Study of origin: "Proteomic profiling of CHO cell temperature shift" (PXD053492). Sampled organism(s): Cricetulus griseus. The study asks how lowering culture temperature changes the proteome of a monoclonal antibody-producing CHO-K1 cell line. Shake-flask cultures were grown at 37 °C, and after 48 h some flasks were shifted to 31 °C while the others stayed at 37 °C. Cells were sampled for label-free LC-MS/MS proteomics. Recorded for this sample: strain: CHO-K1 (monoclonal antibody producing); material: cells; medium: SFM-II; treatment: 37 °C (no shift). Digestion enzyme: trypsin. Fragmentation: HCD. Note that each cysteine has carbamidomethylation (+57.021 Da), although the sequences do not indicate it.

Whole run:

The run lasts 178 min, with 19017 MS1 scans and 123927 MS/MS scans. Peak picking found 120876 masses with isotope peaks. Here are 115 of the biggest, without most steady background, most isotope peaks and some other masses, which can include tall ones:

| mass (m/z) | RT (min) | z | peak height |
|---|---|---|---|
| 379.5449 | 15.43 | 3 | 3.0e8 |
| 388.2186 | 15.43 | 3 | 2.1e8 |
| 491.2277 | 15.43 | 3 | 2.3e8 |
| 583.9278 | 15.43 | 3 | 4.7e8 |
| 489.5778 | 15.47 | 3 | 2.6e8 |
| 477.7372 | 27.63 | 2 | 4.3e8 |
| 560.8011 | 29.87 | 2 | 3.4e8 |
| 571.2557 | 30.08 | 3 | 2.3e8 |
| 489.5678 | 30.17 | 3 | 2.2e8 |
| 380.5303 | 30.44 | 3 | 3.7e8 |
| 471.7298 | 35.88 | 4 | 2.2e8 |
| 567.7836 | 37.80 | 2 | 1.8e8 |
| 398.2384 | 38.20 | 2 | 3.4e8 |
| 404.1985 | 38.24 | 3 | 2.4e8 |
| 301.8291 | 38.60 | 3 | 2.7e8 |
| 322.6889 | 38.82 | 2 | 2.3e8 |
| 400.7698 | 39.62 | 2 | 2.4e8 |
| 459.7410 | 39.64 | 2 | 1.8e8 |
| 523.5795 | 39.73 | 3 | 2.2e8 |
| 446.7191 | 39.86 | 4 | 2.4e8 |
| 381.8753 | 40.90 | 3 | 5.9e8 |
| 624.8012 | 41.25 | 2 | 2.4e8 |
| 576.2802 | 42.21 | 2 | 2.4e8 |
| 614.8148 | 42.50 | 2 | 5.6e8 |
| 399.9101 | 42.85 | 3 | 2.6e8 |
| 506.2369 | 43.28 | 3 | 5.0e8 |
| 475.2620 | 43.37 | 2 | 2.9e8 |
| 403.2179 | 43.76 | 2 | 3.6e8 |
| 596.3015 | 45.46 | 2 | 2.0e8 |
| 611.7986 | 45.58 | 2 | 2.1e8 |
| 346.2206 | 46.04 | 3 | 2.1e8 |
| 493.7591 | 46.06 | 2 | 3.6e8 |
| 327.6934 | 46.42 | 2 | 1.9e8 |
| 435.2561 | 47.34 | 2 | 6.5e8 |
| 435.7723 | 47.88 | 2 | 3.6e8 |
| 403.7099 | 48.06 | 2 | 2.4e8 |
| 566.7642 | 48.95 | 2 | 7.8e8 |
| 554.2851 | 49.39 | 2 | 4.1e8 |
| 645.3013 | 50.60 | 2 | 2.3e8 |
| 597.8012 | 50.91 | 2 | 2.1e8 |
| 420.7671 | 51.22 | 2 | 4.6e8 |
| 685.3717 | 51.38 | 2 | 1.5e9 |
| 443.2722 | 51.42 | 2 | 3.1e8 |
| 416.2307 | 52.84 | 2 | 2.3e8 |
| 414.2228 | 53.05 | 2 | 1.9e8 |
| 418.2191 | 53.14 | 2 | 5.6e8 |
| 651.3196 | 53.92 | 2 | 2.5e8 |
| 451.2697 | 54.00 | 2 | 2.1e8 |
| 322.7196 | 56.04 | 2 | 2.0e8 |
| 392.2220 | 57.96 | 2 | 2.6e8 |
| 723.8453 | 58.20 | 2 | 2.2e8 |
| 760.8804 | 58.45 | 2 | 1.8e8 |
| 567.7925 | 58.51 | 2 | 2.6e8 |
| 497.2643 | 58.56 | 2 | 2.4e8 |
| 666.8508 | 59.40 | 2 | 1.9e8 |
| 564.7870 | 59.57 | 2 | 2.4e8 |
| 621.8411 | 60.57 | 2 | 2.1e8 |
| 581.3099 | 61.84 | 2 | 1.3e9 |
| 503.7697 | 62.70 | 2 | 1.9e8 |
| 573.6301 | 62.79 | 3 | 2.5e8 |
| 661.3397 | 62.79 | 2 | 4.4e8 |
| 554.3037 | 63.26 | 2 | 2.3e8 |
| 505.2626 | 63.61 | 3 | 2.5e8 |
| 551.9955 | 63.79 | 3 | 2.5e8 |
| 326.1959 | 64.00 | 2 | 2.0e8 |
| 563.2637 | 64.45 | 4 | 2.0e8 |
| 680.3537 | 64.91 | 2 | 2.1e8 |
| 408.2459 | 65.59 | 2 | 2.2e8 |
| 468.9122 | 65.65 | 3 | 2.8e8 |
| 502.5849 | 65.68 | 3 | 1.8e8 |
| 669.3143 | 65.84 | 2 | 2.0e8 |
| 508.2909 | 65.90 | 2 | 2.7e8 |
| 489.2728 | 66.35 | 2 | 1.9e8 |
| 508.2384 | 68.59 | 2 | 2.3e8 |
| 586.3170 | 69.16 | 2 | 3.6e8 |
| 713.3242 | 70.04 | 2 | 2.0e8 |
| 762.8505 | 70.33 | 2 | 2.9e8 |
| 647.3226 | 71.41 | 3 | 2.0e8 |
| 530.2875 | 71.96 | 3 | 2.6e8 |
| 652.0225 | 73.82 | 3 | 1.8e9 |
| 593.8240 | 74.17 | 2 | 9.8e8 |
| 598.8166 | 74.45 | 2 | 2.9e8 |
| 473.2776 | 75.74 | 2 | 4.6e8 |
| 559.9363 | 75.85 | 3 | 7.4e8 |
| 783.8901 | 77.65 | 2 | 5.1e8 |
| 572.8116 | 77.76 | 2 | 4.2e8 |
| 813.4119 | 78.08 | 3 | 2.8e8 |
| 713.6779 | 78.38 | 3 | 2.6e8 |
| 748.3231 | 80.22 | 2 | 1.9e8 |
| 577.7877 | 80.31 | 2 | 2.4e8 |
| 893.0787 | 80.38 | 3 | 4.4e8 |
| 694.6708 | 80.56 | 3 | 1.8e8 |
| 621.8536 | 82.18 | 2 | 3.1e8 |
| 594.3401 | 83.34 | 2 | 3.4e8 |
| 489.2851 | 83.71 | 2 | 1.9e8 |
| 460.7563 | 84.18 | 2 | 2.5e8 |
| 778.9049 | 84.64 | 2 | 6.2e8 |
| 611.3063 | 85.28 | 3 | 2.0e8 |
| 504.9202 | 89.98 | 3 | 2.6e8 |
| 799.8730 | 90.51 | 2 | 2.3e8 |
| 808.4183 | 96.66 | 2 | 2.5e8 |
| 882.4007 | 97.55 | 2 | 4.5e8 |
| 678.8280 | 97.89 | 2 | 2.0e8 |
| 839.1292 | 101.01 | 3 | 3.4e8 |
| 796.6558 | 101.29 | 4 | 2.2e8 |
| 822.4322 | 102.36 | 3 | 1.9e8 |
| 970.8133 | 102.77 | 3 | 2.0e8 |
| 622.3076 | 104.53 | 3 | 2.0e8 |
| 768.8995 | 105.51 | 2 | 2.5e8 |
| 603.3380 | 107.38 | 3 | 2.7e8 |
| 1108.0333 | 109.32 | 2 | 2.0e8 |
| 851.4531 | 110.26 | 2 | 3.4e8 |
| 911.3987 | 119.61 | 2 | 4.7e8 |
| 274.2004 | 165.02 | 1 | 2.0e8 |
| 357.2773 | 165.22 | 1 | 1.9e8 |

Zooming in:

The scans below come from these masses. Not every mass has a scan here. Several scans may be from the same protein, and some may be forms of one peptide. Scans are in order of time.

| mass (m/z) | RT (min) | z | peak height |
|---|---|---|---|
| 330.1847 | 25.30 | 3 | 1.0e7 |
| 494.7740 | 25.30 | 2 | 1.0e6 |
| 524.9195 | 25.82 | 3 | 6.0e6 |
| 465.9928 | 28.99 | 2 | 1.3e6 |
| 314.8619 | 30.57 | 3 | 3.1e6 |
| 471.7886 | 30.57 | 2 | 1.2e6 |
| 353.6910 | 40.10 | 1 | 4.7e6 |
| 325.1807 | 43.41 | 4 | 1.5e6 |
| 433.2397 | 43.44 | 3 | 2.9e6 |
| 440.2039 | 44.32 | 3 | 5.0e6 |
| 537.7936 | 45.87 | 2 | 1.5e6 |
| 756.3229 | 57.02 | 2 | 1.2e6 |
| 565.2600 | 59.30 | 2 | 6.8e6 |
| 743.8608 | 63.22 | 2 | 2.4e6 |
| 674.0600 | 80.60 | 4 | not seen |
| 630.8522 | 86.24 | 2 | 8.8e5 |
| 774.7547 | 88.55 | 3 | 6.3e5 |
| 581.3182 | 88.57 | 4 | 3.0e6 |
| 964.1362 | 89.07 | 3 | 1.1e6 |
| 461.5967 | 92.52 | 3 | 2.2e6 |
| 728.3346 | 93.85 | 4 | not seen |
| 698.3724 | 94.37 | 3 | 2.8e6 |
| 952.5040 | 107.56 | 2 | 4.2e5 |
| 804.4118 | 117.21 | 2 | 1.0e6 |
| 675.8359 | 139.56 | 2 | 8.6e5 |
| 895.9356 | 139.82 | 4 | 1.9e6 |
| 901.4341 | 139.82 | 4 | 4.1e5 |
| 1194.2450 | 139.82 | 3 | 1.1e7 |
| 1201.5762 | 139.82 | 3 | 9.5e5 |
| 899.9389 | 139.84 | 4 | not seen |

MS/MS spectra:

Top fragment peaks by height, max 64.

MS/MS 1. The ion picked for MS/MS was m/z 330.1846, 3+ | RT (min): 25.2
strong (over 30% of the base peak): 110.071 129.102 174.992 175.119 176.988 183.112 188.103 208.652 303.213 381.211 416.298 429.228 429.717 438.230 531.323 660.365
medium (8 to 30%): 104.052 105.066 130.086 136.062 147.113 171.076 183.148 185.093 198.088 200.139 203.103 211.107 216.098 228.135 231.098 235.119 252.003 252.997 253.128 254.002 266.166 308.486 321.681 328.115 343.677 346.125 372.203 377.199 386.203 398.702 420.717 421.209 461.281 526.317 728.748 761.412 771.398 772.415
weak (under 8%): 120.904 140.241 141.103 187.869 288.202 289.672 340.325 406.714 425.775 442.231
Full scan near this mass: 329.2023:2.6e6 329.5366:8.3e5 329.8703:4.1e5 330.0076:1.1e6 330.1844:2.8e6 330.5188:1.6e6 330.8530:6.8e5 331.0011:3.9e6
Interpretation: LNTEDIKR (confidence 99%)
Source protein: ATP-citrate synthase (Acly, A0A9J7GE25)
Interpreted peaks:
175.119	y1
188.103	internal NT-CO
198.088	internal NT-H2O
200.139	a2
203.103	internal TE-CO
208.652	y3(2+)
211.107	b2-NH3
216.098	internal NT
228.135	b2
231.098	internal TE
266.166	y4(2+)
303.213	y2
321.681	y5-H2O(2+)
328.115	internal TED-H2O
346.125	internal TED
372.203	y6-H2O(2+)
381.211	y6(2+)
416.298	y3
429.228	y7-H2O(2+)
429.717	y7-NH3(2+)
438.230	y7(2+)
531.323	y4
660.365	y5
761.412	y6

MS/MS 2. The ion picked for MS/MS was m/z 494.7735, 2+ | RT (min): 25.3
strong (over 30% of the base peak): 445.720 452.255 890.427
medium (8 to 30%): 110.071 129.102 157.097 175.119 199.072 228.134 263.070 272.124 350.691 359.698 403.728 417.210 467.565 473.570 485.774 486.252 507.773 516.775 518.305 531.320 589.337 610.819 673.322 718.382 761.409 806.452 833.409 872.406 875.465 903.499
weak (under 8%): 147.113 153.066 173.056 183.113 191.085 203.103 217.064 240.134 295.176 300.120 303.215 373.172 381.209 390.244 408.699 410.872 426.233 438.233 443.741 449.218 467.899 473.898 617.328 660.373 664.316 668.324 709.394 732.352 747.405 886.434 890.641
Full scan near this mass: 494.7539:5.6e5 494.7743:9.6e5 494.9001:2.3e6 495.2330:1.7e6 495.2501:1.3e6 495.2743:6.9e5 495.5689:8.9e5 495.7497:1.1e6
Same neutral mass as scan 1, in a different charge state and at about the same time. Shared peaks include that scan's b2, y1, y2, y4, y5, y6, y6(2+) and y7(2+).
Interpretation: LNTEDIKR (confidence 99%)
Source protein: ATP-citrate synthase (Acly, A0A9J7GE25)
Interpreted peaks:
175.119	y1
228.134	b2
303.215	y2
381.209	y6(2+)
438.233	y7(2+)
485.774	p-H2O(2+)
486.252	p-NH3(2+)
531.320	y4
660.373	y5
668.324	b6-H2O
761.409	y6
875.465	y7
Probably mixed in: VGTDIQDNK [z=2] - y1 147.113, b2 157.097, b4 373.172, y5 617.328, y6 732.352, y8 890.427

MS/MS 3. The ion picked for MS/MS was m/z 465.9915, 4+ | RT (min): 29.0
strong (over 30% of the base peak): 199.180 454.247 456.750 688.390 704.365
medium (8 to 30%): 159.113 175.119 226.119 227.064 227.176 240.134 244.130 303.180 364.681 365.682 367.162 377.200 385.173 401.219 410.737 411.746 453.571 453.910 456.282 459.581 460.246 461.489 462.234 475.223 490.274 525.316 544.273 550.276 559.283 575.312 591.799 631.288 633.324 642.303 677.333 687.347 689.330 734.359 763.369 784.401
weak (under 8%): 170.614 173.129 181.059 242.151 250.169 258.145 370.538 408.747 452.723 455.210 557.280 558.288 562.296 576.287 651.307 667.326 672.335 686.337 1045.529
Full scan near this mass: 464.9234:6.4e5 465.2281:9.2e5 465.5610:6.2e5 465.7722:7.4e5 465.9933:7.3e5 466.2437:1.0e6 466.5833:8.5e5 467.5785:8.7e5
Interpretation: no peptide assigned

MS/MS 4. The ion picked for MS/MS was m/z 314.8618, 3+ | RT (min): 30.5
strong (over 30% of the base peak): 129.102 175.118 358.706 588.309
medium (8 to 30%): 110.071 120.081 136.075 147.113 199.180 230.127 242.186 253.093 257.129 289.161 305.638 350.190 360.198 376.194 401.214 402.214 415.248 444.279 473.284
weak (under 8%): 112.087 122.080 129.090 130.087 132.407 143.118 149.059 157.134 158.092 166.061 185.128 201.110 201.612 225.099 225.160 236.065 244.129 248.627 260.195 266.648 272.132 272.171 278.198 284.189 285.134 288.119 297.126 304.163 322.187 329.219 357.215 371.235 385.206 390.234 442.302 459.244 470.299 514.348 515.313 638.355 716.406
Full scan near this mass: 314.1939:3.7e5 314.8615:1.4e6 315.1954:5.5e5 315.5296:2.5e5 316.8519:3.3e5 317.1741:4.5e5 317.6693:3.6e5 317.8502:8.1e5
Interpretation: ILKDIANR (confidence 99%)
Source protein: Isoleucine--tRNA ligase, mitochondrial (Iars2, A0A8C2MXZ6)
Interpreted peaks:
112.087	R-NH3 immonium
158.092	y1-NH3
175.118	y1
199.180	a2
272.132	y2-NH3
289.161	y2
350.190	y6-NH3(2+)
357.215	internal LKD
358.706	y6(2+)
360.198	y3
415.248	y7(2+)
442.302	a4
470.299	b4
473.284	y4
588.309	y5
716.406	y6

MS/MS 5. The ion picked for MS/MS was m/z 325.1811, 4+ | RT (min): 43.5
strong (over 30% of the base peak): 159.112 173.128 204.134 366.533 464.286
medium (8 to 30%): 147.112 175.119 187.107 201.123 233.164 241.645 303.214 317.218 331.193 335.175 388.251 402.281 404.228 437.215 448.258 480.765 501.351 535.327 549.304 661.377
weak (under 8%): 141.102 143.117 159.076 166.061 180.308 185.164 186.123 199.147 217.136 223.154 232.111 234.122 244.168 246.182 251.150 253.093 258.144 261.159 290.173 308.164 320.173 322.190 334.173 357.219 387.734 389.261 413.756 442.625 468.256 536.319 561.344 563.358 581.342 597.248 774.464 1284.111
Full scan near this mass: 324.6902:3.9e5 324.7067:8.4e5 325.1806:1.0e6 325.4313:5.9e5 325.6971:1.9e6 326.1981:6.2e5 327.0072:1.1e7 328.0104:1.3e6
Interpretation: SLHDALCVVKR (confidence 99%)
Source protein: T-complex protein 1 subunit alpha (TCP1, P18279)
Interpreted peaks:
173.128	a2
175.119	y1
201.123	b2
303.214	y2
320.173	b3-H2O
331.193	y5(2+)
366.533	y9(3+)
387.734	y6(2+)
402.281	y3
404.228	y10(3+)
437.215	internal LHDA
480.765	y8(2+)
501.351	y4
661.377	y5
774.464	y6

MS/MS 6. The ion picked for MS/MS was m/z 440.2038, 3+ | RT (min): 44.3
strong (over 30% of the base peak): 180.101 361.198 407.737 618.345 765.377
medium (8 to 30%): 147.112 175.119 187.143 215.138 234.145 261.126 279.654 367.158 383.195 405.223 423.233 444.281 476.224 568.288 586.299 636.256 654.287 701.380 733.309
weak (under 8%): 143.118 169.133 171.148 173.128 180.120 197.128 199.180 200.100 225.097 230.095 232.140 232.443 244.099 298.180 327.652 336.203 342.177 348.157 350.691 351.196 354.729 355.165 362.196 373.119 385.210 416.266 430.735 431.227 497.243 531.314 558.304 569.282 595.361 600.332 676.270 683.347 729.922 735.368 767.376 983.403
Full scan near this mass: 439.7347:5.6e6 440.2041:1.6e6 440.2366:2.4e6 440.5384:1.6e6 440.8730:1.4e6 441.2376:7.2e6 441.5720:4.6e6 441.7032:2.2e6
Interpretation: VVHSYPCDWR (confidence 99%)
Source protein: Isoleucine--tRNA ligase, mitochondrial (Iars2, A0A8C2MXZ6)
Interpreted peaks:
171.148	a2
175.119	y1
336.203	b3
342.177	b6(2+)
361.198	y2
367.158	y5(2+)
373.119	internal PCD
405.223	b4-H2O
423.233	b4
476.224	y3
558.304	a5
568.288	b5-H2O
586.299	b5
636.256	y4
683.347	b6
733.309	y5
983.403	y7
Probably mixed in: IM(ox)SSPLSK [z=2] - y1 147.112, y2 234.145, b2 261.126, b3 348.157, y4 444.281, y5 531.314, y6 618.345, y7 765.377

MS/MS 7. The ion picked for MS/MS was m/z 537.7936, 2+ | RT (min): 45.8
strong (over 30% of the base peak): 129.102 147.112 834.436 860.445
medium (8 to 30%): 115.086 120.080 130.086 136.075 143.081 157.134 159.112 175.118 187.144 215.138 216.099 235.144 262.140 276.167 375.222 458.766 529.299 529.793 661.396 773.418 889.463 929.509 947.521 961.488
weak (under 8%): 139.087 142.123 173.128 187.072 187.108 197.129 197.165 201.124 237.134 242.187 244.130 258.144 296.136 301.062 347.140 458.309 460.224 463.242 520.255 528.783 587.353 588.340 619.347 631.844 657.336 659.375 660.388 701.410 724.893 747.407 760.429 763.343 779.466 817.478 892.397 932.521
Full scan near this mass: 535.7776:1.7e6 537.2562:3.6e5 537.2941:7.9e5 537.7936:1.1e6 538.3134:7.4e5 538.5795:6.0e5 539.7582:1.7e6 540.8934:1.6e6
Interpretation: ITSGEEVLAR (confidence 95%)
Source protein: Oxysterol-binding protein (Osbpl5, A0A8C2LZ61)
Interpreted peaks:
175.118	y1
187.144	a2
197.129	b2-H2O
215.138	b2
458.309	y4
528.783	p-H2O(2+)
587.353	y5
773.418	y7
860.445	y8
961.488	y9
Probably mixed in: KLSQMILDK [z=2] - y1 147.112, b2 242.187, y2 262.140, y3 375.222, y5 619.347, y6 747.407, y7 834.436, b8 929.509, y8 947.521

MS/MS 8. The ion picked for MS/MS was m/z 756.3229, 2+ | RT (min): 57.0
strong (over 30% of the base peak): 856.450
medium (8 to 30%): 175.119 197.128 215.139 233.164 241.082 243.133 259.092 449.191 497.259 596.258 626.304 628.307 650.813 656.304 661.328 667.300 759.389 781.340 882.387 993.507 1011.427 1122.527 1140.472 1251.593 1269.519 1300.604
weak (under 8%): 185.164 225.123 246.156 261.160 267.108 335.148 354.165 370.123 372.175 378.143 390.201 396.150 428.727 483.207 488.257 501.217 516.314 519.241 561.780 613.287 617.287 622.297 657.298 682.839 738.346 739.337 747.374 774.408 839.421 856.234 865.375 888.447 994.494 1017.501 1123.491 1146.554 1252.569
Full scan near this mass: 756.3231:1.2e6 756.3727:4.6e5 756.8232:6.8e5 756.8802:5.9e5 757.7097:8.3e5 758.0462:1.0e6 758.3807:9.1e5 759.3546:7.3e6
Interpretation: ELEEETNAFNCR (confidence 99%)
Source protein: Septin (Septin8, A0A8C2QM82)
Interpreted peaks:
175.119	y1
215.139	a2
225.123	b2-H2O
243.133	b2
335.148	y2
354.165	b3-H2O
372.175	b3
449.191	y3
483.207	b4-H2O
501.217	b4
596.258	y4
667.300	y5
781.340	y6
882.387	y7
1011.427	y8
1140.472	y9
1269.519	y10
Probably mixed in: FLEEHPGGEEVLR [z=2] - b2 261.160, b3 390.201, y4 516.314, b4 519.241, b5 656.304, y8 856.450, y9 993.507, y11 1251.593

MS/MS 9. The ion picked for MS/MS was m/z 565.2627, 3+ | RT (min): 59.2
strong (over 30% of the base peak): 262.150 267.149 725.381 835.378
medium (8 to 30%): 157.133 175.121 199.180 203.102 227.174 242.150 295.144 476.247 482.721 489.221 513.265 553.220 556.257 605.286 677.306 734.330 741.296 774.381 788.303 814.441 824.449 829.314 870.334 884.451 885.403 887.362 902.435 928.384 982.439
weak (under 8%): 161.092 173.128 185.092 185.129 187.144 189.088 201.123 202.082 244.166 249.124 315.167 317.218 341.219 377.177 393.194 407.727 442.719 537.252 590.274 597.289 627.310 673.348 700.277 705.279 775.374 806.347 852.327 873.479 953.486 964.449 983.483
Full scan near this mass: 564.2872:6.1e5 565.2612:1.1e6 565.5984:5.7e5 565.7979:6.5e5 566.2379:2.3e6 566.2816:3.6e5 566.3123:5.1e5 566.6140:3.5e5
Interpretation: KPGLEEAVESTCAM(ox)R (confidence 90%)
Source protein: Isoleucine--tRNA ligase, mitochondrial (Iars2, A0A8C2MXZ6)
Interpreted peaks:
175.121	y1
393.194	y3
489.221	y4-CH4SO
553.220	y4
677.306	y6-CH4SO
725.381	b7
741.296	y6
806.347	y7-CH4SO
824.449	b8
852.327	y7-H2O
870.334	y7
953.486	b9
Probably mixed in: FFTEEVDSR [z=2] - y2 262.150, b2 295.144, y3 377.177, y4 476.247, y5 605.286, y6 734.330, y7 835.378, y8 982.439

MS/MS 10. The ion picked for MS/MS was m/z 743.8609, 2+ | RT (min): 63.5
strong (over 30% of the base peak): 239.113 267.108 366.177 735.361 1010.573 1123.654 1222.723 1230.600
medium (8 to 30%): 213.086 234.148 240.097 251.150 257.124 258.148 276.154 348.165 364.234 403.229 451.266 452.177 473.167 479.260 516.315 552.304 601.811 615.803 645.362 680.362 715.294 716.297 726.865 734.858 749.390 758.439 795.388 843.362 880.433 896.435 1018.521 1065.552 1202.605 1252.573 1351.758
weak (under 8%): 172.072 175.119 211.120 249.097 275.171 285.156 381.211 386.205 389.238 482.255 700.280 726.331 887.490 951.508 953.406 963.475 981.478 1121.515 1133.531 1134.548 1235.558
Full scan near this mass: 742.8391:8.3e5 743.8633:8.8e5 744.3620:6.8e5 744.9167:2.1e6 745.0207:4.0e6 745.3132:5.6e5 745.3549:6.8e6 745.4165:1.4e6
Interpretation: QQPDMELEIQQK (confidence 99%)
Source protein: Isoleucine--tRNA ligase, mitochondrial (Iars2, A0A8C2MXZ6)
Interpreted peaks:
239.113	b2-H2O
240.097	b2-NH3
257.124	b2
258.148	y2-NH3
275.171	y2
386.205	y3-NH3
403.229	y3
452.177	b4-NH3
473.167	internal PDME
516.315	y4
615.803	y10(2+)
645.362	y5
715.294	internal PDMELE
734.858	p-H2O(2+)
735.361	p-H2O(2+)+i
758.439	y6
887.490	y7
953.406	b8-H2O
1018.521	y8
1230.600	y10

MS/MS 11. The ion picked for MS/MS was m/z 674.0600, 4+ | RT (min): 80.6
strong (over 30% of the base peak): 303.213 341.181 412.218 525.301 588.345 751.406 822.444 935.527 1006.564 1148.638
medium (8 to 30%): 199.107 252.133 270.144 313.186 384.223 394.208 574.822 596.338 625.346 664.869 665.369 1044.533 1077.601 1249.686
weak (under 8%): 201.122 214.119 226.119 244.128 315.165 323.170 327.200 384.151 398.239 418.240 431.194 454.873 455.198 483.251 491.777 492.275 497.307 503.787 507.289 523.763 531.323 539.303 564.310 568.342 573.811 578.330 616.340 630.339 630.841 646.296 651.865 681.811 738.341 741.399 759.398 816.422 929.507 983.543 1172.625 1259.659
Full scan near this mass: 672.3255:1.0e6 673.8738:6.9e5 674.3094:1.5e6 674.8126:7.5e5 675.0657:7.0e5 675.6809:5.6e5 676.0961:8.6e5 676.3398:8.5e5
Interpretation: none found

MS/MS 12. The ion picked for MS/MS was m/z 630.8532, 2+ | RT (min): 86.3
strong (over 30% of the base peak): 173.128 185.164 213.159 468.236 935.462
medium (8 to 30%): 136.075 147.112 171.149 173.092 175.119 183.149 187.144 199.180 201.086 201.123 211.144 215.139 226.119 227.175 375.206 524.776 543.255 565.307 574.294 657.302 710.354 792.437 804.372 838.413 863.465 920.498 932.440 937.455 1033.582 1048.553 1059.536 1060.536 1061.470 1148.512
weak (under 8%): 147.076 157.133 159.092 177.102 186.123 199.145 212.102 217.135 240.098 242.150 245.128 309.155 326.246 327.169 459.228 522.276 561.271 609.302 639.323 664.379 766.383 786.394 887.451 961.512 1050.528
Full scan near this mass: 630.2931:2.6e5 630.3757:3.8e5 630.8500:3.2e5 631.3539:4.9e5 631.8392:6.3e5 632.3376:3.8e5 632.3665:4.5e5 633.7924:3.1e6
Interpretation: VLLPQTSFPMK (confidence 99%)
Source protein: Isoleucine--tRNA ligase, mitochondrial (Iars2, A0A8C2MXZ6)
Interpreted peaks:
147.112	y1
183.149	internal LP-CO
185.164	a2
199.180	internal LL-CO
211.144	internal LP
213.159	b2
217.135	internal FP-CO
226.119	internal PQ
227.175	internal LL
245.128	internal FP
309.155	internal PQT-H2O
326.246	b3
327.169	internal PQT
375.206	y3
459.228	y8-H2O(2+)
468.236	y8(2+)
522.276	y4
524.776	y9(2+)
609.302	y5
710.354	y6
838.413	y7
935.462	y8
1048.553	y9

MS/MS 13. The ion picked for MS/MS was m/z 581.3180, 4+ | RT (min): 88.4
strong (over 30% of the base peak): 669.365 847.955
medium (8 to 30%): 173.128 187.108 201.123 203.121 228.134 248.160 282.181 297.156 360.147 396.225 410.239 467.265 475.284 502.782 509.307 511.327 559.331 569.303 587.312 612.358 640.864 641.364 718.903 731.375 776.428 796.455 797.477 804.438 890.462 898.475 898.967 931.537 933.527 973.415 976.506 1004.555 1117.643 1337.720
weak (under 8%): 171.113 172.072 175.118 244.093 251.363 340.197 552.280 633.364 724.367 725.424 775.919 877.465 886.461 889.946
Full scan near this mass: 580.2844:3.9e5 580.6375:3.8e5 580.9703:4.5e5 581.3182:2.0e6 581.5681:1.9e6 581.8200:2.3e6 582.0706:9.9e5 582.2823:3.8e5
Interpretation: ISVAGVTSGNVGYLAHAIHQVTK (confidence 99%)
Source protein: Aspartate aminotransferase (A0A8C2MQQ8)
Interpreted peaks:
171.113	internal VA
172.072	internal GN
173.128	a2
187.108	internal SV
201.123	b2
228.134	internal QV
248.160	y2
282.181	b3-H2O
360.147	internal TSGN
410.239	b5-H2O
467.265	y8(2+)
475.284	y4
502.782	y9(2+)
509.307	b6-H2O
559.331	y10(2+)
612.358	y5
640.864	y11(2+)
641.364	y11(2+)+i
669.365	y12(2+)
718.903	y13(2+)
725.424	y6
775.919	y14(2+)
776.428	y14(2+)+i
796.455	y7
804.438	y15(2+)
847.955	y16(2+)
886.461	b10
889.946	y17-NH3(2+)
898.475	y17(2+)
933.527	y8
976.506	y19(2+)
1004.555	y9
1117.643	y10
1337.720	y12

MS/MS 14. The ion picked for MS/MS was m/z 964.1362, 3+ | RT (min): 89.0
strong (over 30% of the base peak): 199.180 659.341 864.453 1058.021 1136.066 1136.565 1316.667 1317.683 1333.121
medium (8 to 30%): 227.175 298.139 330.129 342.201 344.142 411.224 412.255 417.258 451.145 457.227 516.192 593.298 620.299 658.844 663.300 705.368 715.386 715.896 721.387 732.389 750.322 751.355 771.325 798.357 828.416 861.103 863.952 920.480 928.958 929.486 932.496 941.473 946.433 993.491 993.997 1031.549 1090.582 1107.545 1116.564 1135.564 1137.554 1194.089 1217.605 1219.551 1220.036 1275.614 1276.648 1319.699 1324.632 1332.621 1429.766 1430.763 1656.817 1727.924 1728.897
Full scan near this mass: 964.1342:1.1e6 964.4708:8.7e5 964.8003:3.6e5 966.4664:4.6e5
Interpretation: none found

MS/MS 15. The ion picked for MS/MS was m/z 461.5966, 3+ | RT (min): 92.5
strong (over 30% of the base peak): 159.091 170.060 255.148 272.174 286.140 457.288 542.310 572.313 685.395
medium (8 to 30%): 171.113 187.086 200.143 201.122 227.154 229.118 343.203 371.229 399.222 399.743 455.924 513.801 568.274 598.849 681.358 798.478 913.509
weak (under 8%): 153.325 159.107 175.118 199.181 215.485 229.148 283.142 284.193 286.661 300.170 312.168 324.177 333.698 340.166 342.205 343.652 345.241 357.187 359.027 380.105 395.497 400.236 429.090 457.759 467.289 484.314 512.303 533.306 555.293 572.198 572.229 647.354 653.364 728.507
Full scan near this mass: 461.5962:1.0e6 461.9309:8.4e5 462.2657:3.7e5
Interpretation: WIGLDLIN(deam)GKPR (confidence 99%)
Source protein: T-complex protein 1 subunit alpha (TCP1, P18279)
Interpreted peaks:
159.091	W immonium
171.113	internal IG
175.118	y1
201.122	internal LD-CO
229.118	internal LD
229.148	y4(2+)
255.148	y2-NH3
272.174	y2
286.140	internal GLD
286.661	y5(2+)
300.170	b2
343.203	y6(2+)
357.187	b3
399.222	internal IGLD
399.743	y7(2+)
455.924	p-NH3(3+)
457.288	y4
513.801	y9(2+)
533.306	y10-H2O(2+)
542.310	y10(2+)
555.293	y5-NH3
572.313	y5
598.849	y11(2+)
685.395	y6
798.478	y7
913.509	y8

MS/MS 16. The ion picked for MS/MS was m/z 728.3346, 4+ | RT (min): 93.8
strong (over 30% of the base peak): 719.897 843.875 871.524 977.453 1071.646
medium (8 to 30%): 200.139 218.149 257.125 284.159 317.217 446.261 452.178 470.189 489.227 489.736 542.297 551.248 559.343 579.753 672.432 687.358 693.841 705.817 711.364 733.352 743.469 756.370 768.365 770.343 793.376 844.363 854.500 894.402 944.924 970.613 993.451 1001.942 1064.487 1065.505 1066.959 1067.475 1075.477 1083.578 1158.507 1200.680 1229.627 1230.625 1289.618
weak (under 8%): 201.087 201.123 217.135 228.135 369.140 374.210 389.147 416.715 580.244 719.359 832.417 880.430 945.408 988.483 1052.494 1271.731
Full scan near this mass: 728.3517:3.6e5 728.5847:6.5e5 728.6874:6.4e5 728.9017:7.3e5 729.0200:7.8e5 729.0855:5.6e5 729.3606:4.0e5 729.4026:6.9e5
Interpretation: STLMNTLFNTTFETEEASHHEESVR (confidence 90%)
Source protein: Septin (Septin8, A0A8C2QM82)
Interpreted peaks:
284.159	b3-H2O
705.817	y12(2+)
756.370	y6
770.343	y13(2+)
843.875	y14(2+)
894.402	y15(2+)
944.924	y16(2+)
993.451	y17-NH3(2+)
1001.942	y17(2+)
1066.959	y18-NH3(2+)
1075.477	y18(2+)

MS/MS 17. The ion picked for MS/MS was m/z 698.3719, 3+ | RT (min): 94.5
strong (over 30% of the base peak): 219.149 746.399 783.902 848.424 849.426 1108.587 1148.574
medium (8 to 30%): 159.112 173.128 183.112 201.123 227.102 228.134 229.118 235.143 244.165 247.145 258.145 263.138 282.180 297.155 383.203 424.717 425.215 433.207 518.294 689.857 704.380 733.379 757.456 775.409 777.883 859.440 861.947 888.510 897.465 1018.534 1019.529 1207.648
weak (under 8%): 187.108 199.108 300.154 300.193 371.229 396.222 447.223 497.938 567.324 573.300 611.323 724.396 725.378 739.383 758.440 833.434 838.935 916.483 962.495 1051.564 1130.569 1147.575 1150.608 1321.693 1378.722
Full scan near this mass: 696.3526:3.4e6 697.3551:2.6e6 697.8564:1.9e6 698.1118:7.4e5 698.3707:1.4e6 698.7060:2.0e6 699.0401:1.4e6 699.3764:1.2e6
Relative to scan 13, this peptide measures about 229.15 Da lighter. The peaks in common include that scan's b2. Moved by the same mass: that scan's y5 to 383.203 (y3 here), y8 to 704.380 (y6 here), y9 to 775.409 (y7 here), y10 to 888.510 (y8 here), y12 to 1108.587 (y10 here).
Interpretation: ISVAGVTSGNVGYLAHAIHQV (confidence 99%)
Source protein: Aspartate aminotransferase (A0A8C2MQQ8)
Interpreted peaks:
173.128	a2
183.112	b2-H2O
201.123	b2
228.134	y2-H2O
229.118	y2-NH3
258.145	internal SVA
282.180	b3-H2O
300.193	b3
371.229	b4
383.203	y3
567.324	y5
689.857	y13(2+)
704.380	y6
733.379	y14(2+)
775.409	y7
783.902	y15(2+)
833.434	y16(2+)
861.947	y17(2+)
888.510	y8
897.465	y18(2+)
1051.564	y9
1108.587	y10
1207.648	y11
1321.693	y12
1378.722	y13

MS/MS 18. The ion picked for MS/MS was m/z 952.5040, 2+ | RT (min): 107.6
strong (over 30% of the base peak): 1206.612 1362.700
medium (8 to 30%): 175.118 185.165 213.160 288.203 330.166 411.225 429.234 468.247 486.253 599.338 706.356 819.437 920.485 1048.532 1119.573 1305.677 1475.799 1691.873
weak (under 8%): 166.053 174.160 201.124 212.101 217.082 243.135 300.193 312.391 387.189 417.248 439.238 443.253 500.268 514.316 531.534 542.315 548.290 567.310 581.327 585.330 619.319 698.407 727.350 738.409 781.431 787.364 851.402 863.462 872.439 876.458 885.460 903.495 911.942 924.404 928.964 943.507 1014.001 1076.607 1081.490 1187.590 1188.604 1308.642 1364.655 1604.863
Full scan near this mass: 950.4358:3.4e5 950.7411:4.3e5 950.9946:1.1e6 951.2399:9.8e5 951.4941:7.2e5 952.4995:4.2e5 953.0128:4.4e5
Interpretation: VLSELGVSAQTLSAMEIR (confidence 99%)
Source protein: Isoleucine--tRNA ligase, mitochondrial (Iars2, A0A8C2MXZ6)
Interpreted peaks:
175.118	y1
185.165	a2
201.124	internal LS
213.160	b2
217.082	internal SE
243.135	internal EL
288.203	y2
300.193	b3
330.166	internal LSE
387.189	internal SELG
411.225	b4-H2O
417.248	y3
429.234	b4
443.253	internal LSEL
542.315	b5
548.290	y4
581.327	b6-H2O
599.338	b6
619.319	y5
698.407	b7
706.356	y6
738.409	y14(2+)
819.437	y7
920.485	y8
943.507	p-H2O(2+)
1048.532	y9
1119.573	y10
1188.604	y11-H2O
1206.612	y11
1305.677	y12
1362.700	y13
1475.799	y14
1604.863	y15
1691.873	y16

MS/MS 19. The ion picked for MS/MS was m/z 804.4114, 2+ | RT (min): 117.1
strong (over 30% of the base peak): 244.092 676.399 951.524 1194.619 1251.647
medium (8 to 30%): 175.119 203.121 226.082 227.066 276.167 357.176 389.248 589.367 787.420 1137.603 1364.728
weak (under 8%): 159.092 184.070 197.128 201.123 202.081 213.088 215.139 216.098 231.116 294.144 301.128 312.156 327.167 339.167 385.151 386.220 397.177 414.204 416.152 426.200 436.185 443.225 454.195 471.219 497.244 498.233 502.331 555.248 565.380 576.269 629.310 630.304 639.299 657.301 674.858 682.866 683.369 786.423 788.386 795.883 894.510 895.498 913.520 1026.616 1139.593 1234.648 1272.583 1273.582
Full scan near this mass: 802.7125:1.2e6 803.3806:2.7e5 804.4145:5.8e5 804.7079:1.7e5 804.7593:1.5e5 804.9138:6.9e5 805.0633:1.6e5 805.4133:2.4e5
Interpretation: DQLGGWFQSSLLTR (confidence 99%)
Source protein: Isoleucine--tRNA ligase, mitochondrial (Iars2, A0A8C2MXZ6)
Interpreted peaks:
159.092	W immonium
175.119	y1
197.128	internal LT-H2O
201.123	internal SL
215.139	internal LT
216.098	a2
226.082	b2-H2O
227.066	b2-NH3
244.092	b2
276.167	y2
301.128	internal GGW
339.167	b3-H2O
357.176	b3
389.248	y3
397.177	b4-NH3
443.225	a5
454.195	b5-NH3
471.219	b5
502.331	y4
589.367	y5
657.301	b6
676.399	y6
682.866	y12(2+)
683.369	y12(2+)+i
787.420	y7-NH3
951.524	y8
1137.603	y9
1194.619	y10
1251.647	y11
1364.728	y12

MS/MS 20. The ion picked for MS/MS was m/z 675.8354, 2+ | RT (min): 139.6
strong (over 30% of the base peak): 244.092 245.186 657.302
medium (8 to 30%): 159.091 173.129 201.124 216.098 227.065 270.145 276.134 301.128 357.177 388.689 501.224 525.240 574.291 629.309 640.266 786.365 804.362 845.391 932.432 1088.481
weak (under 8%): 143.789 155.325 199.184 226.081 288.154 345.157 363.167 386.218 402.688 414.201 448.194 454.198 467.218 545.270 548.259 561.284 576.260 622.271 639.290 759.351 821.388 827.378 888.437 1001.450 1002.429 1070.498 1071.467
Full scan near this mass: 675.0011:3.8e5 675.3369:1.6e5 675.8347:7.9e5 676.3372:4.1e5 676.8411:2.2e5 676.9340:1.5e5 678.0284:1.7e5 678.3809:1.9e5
Against scan 19, this peptide measures about 257.15 Da lighter. Shared peaks include that scan's b2, b3 and b6. Moved by the same mass: scan 19's y4 to 245.186 (y2 here).
Interpretation: DQLGGWFQSSLL (confidence 99%)
Source protein: Isoleucine--tRNA ligase, mitochondrial (Iars2, A0A8C2MXZ6)
Interpreted peaks:
159.091	W immonium
173.129	internal SL-CO
201.124	internal SL
216.098	a2
226.081	b2-H2O
227.065	b2-NH3
244.092	b2
245.186	y2
270.145	internal SSL-H2O
276.134	internal FQ
288.154	internal SSL
301.128	internal GGW
345.157	internal FQS-H2O
357.177	b3
363.167	internal FQS
414.201	b4
454.198	b5-NH3
629.309	a6
639.290	b6-H2O
640.266	b6-NH3
657.302	b6
786.365	b7-H2O
804.362	b7
932.432	b8
1001.450	b9-H2O
1002.429	b9-NH3
1088.481	b10-H2O

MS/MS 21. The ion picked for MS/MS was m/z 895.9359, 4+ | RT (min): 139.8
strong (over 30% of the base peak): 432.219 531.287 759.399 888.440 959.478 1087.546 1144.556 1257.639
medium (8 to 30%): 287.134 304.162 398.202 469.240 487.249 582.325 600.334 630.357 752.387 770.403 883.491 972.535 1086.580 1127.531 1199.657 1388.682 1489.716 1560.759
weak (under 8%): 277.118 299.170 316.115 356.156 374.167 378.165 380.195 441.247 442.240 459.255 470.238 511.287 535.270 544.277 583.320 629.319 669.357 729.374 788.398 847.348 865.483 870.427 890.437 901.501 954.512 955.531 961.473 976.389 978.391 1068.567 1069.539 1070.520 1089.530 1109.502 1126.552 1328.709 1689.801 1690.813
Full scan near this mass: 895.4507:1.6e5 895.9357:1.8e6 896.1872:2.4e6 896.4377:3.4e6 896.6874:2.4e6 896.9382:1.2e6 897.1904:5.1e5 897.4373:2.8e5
Interpretation: ASGASILSTLANLEGEETFEATMLGQAEEVVQER (confidence 99%)
Source protein: T-complex protein 1 subunit alpha (TCP1, P18279)
Interpreted peaks:
277.118	internal FE
287.134	b4
299.170	internal LAN
304.162	y2
316.115	internal EGE
356.156	b5-H2O
374.167	b5
378.165	internal ETF
432.219	y3
459.255	a6
469.240	b6-H2O
487.249	b6
531.287	y4
535.270	y9-H2O(2+)
544.277	y9(2+)
582.325	b7-H2O
600.334	b7
629.319	y11(2+)
630.357	y5
669.357	b8-H2O
759.399	y6
770.403	b9-H2O
870.427	y7-H2O
883.491	b10-H2O
888.440	y7
901.501	b10
954.512	b11-H2O
959.478	y8
972.535	b11
1068.567	b12-H2O
1069.539	b12-NH3
1070.520	y9-NH3
1086.580	b12
1087.546	y9
1126.552	y10-H2O
1127.531	y10-NH3
1144.556	y10
1199.657	b13
1257.639	y11
1328.709	b14
1388.682	y12
1489.716	y13
1560.759	y14
1689.801	y15
1690.813	y15+i

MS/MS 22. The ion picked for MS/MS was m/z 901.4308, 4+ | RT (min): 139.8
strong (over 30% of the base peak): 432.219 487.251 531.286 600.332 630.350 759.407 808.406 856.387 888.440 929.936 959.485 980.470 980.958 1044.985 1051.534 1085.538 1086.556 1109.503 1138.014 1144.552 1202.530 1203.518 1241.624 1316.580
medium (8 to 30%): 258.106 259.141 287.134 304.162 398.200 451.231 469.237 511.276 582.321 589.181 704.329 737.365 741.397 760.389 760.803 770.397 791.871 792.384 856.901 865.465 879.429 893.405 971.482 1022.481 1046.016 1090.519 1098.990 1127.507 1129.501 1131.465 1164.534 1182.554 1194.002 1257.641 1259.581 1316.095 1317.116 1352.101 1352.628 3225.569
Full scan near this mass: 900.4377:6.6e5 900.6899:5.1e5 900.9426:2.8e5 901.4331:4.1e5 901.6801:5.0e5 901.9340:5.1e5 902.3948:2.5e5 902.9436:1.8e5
Relative to scan 21, this peptide measures about 21.98 Da heavier. The peaks in common include that scan's y3, y4, y5, y6, y7, y8, y10 and y11.
Interpretation: ASGASILSTLANLEGEETFEATMLGQAEEVVQER and a sodium ion in place of a proton (+21.982 Da), position not fixed by the fragments (confidence 90%)
Source protein: T-complex protein 1 subunit alpha (TCP1, P18279)
Interpreted peaks:
258.106	internal QE
259.141	a4
287.134	b4
304.162	y2
432.219	y3
469.237	b6-H2O
487.251	b6
531.286	y4
582.321	b7-H2O
600.332	b7
630.350	y5
741.397	y6-H2O
759.407	y6
770.397	b9-H2O
856.387	y15(2+)
888.440	y7
929.936	y16(2+)
959.485	y8
980.470	y17(2+)
1044.985	y18(2+)
1109.503	y19(2+)
1129.501	y20-NH3(2+)
1138.014	y20(2+)
1144.552	y10
1194.002	y21-NH3(2+)
1202.530	y21(2+)
1257.641	y11
1316.095	y23(2+)

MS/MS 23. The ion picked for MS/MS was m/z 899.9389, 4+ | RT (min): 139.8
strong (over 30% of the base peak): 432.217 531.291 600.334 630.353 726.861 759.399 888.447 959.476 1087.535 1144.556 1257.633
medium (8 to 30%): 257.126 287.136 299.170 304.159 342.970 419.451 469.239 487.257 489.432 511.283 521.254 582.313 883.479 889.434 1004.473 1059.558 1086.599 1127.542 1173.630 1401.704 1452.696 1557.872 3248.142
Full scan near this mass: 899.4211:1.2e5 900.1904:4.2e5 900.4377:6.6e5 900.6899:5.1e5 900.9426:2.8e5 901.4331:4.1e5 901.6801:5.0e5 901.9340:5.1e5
Compared with scan 21, the neutral mass is about 16.01 Da heavier. Recurring here: that scan's y4, y5, y6, y7, y8, y9, y10 and y11.
Interpretation: ASGASILSTLANLEGEETFEATM(ox)LGQAEEVVQER (confidence 90%)
Source protein: T-complex protein 1 subunit alpha (TCP1, P18279)
Interpreted peaks:
257.126	internal GQA
287.136	b4
299.170	internal LAN
304.159	y2
432.217	y3
469.239	b6-H2O
487.257	b6
531.291	y4
600.334	b7
630.353	y5
759.399	y6
883.479	b10-H2O
888.447	y7
959.476	y8
1086.599	b12
1087.535	y9
1127.542	y10-NH3
1144.556	y10
1257.633	y11

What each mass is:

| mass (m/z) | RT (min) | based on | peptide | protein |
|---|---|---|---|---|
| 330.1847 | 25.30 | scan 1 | LNTEDIKR | Acly |
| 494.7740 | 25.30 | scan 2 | LNTEDIKR | Acly |
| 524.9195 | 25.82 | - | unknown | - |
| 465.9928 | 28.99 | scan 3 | unknown | - |
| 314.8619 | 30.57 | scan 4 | ILKDIANR | Iars2 |
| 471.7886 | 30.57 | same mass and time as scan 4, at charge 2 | ILKDIANR | Iars2 |
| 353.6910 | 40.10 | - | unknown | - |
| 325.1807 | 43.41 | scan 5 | SLHDALCVVKR | TCP1 |
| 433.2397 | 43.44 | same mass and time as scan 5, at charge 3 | SLHDALCVVKR | TCP1 |
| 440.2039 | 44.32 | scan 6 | VVHSYPCDWR | Iars2 |
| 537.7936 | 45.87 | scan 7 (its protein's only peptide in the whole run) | ITSGEEVLAR | Osbpl5 (rests on one peptide) |
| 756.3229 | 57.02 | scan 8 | ELEEETNAFNCR | Septin8 |
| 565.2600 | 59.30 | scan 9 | KPGLEEAVESTCAM(ox)R | Iars2 |
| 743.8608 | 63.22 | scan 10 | QQPDMELEIQQK | Iars2 |
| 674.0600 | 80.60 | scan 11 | unknown | - |
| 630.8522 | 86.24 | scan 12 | VLLPQTSFPMK | Iars2 |
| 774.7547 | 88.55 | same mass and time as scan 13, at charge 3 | ISVAGVTSGNVGYLAHAIHQVTK | Aspartate aminotransferase (A0A8C2MQQ8) |
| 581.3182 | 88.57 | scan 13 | ISVAGVTSGNVGYLAHAIHQVTK | Aspartate aminotransferase (A0A8C2MQQ8) |
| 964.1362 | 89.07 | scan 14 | unknown | - |
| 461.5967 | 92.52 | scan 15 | WIGLDLIN(deam)GKPR | TCP1 |
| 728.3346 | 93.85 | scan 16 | STLMNTLFNTTFETEEASHHEESVR | Septin8 |
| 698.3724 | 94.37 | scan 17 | ISVAGVTSGNVGYLAHAIHQV | Aspartate aminotransferase (A0A8C2MQQ8) |
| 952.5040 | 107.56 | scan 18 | VLSELGVSAQTLSAMEIR | Iars2 |
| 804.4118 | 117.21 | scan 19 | DQLGGWFQSSLLTR | Iars2 |
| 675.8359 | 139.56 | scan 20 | DQLGGWFQSSLL | Iars2 |
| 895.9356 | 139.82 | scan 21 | ASGASILSTLANLEGEETFEATMLGQAEEVVQER | TCP1 |
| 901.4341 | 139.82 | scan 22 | ASGASILSTLANLEGEETFEATMLGQAEEVVQER, carrying a sodium ion in place of a proton (+21.982 Da) at an undetermined site | TCP1 |
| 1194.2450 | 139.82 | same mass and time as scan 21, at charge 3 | ASGASILSTLANLEGEETFEATMLGQAEEVVQER | TCP1 |
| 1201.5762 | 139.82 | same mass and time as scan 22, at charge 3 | ASGASILSTLANLEGEETFEATMLGQAEEVVQER + a sodium ion in place of a proton (+21.982 Da) (site open) | TCP1 |
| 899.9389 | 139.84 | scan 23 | ASGASILSTLANLEGEETFEATM(ox)LGQAEEVVQER | TCP1 |

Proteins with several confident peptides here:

- Scans 4, 6, 9, 10, 12, 18, 19 and 20: 8 peptides of Isoleucine--tRNA ligase, mitochondrial (Iars2, A0A8C2MXZ6). These scans cover residues 64-74, 79-90, 131-138, 164-181, 459-468, 626-639 and 872-886 of its 1012 residues.
- Scans 5, 15, 21, 22 and 23: 3 peptides of T-complex protein 1 subunit alpha (TCP1, P18279). These scans cover residues 322-355, 391-401 and 485-496 of its 556 residues.
- Scans 8 and 16: 2 peptides of Septin (Septin8, A0A8C2QM82). These scans cover residues 58-82 and 390-401 of its 483 residues.
- Scans 13 and 17: 2 peptides of Aspartate aminotransferase (A0A8C2MQQ8). These scans cover residues 408-430 of its 436 residues.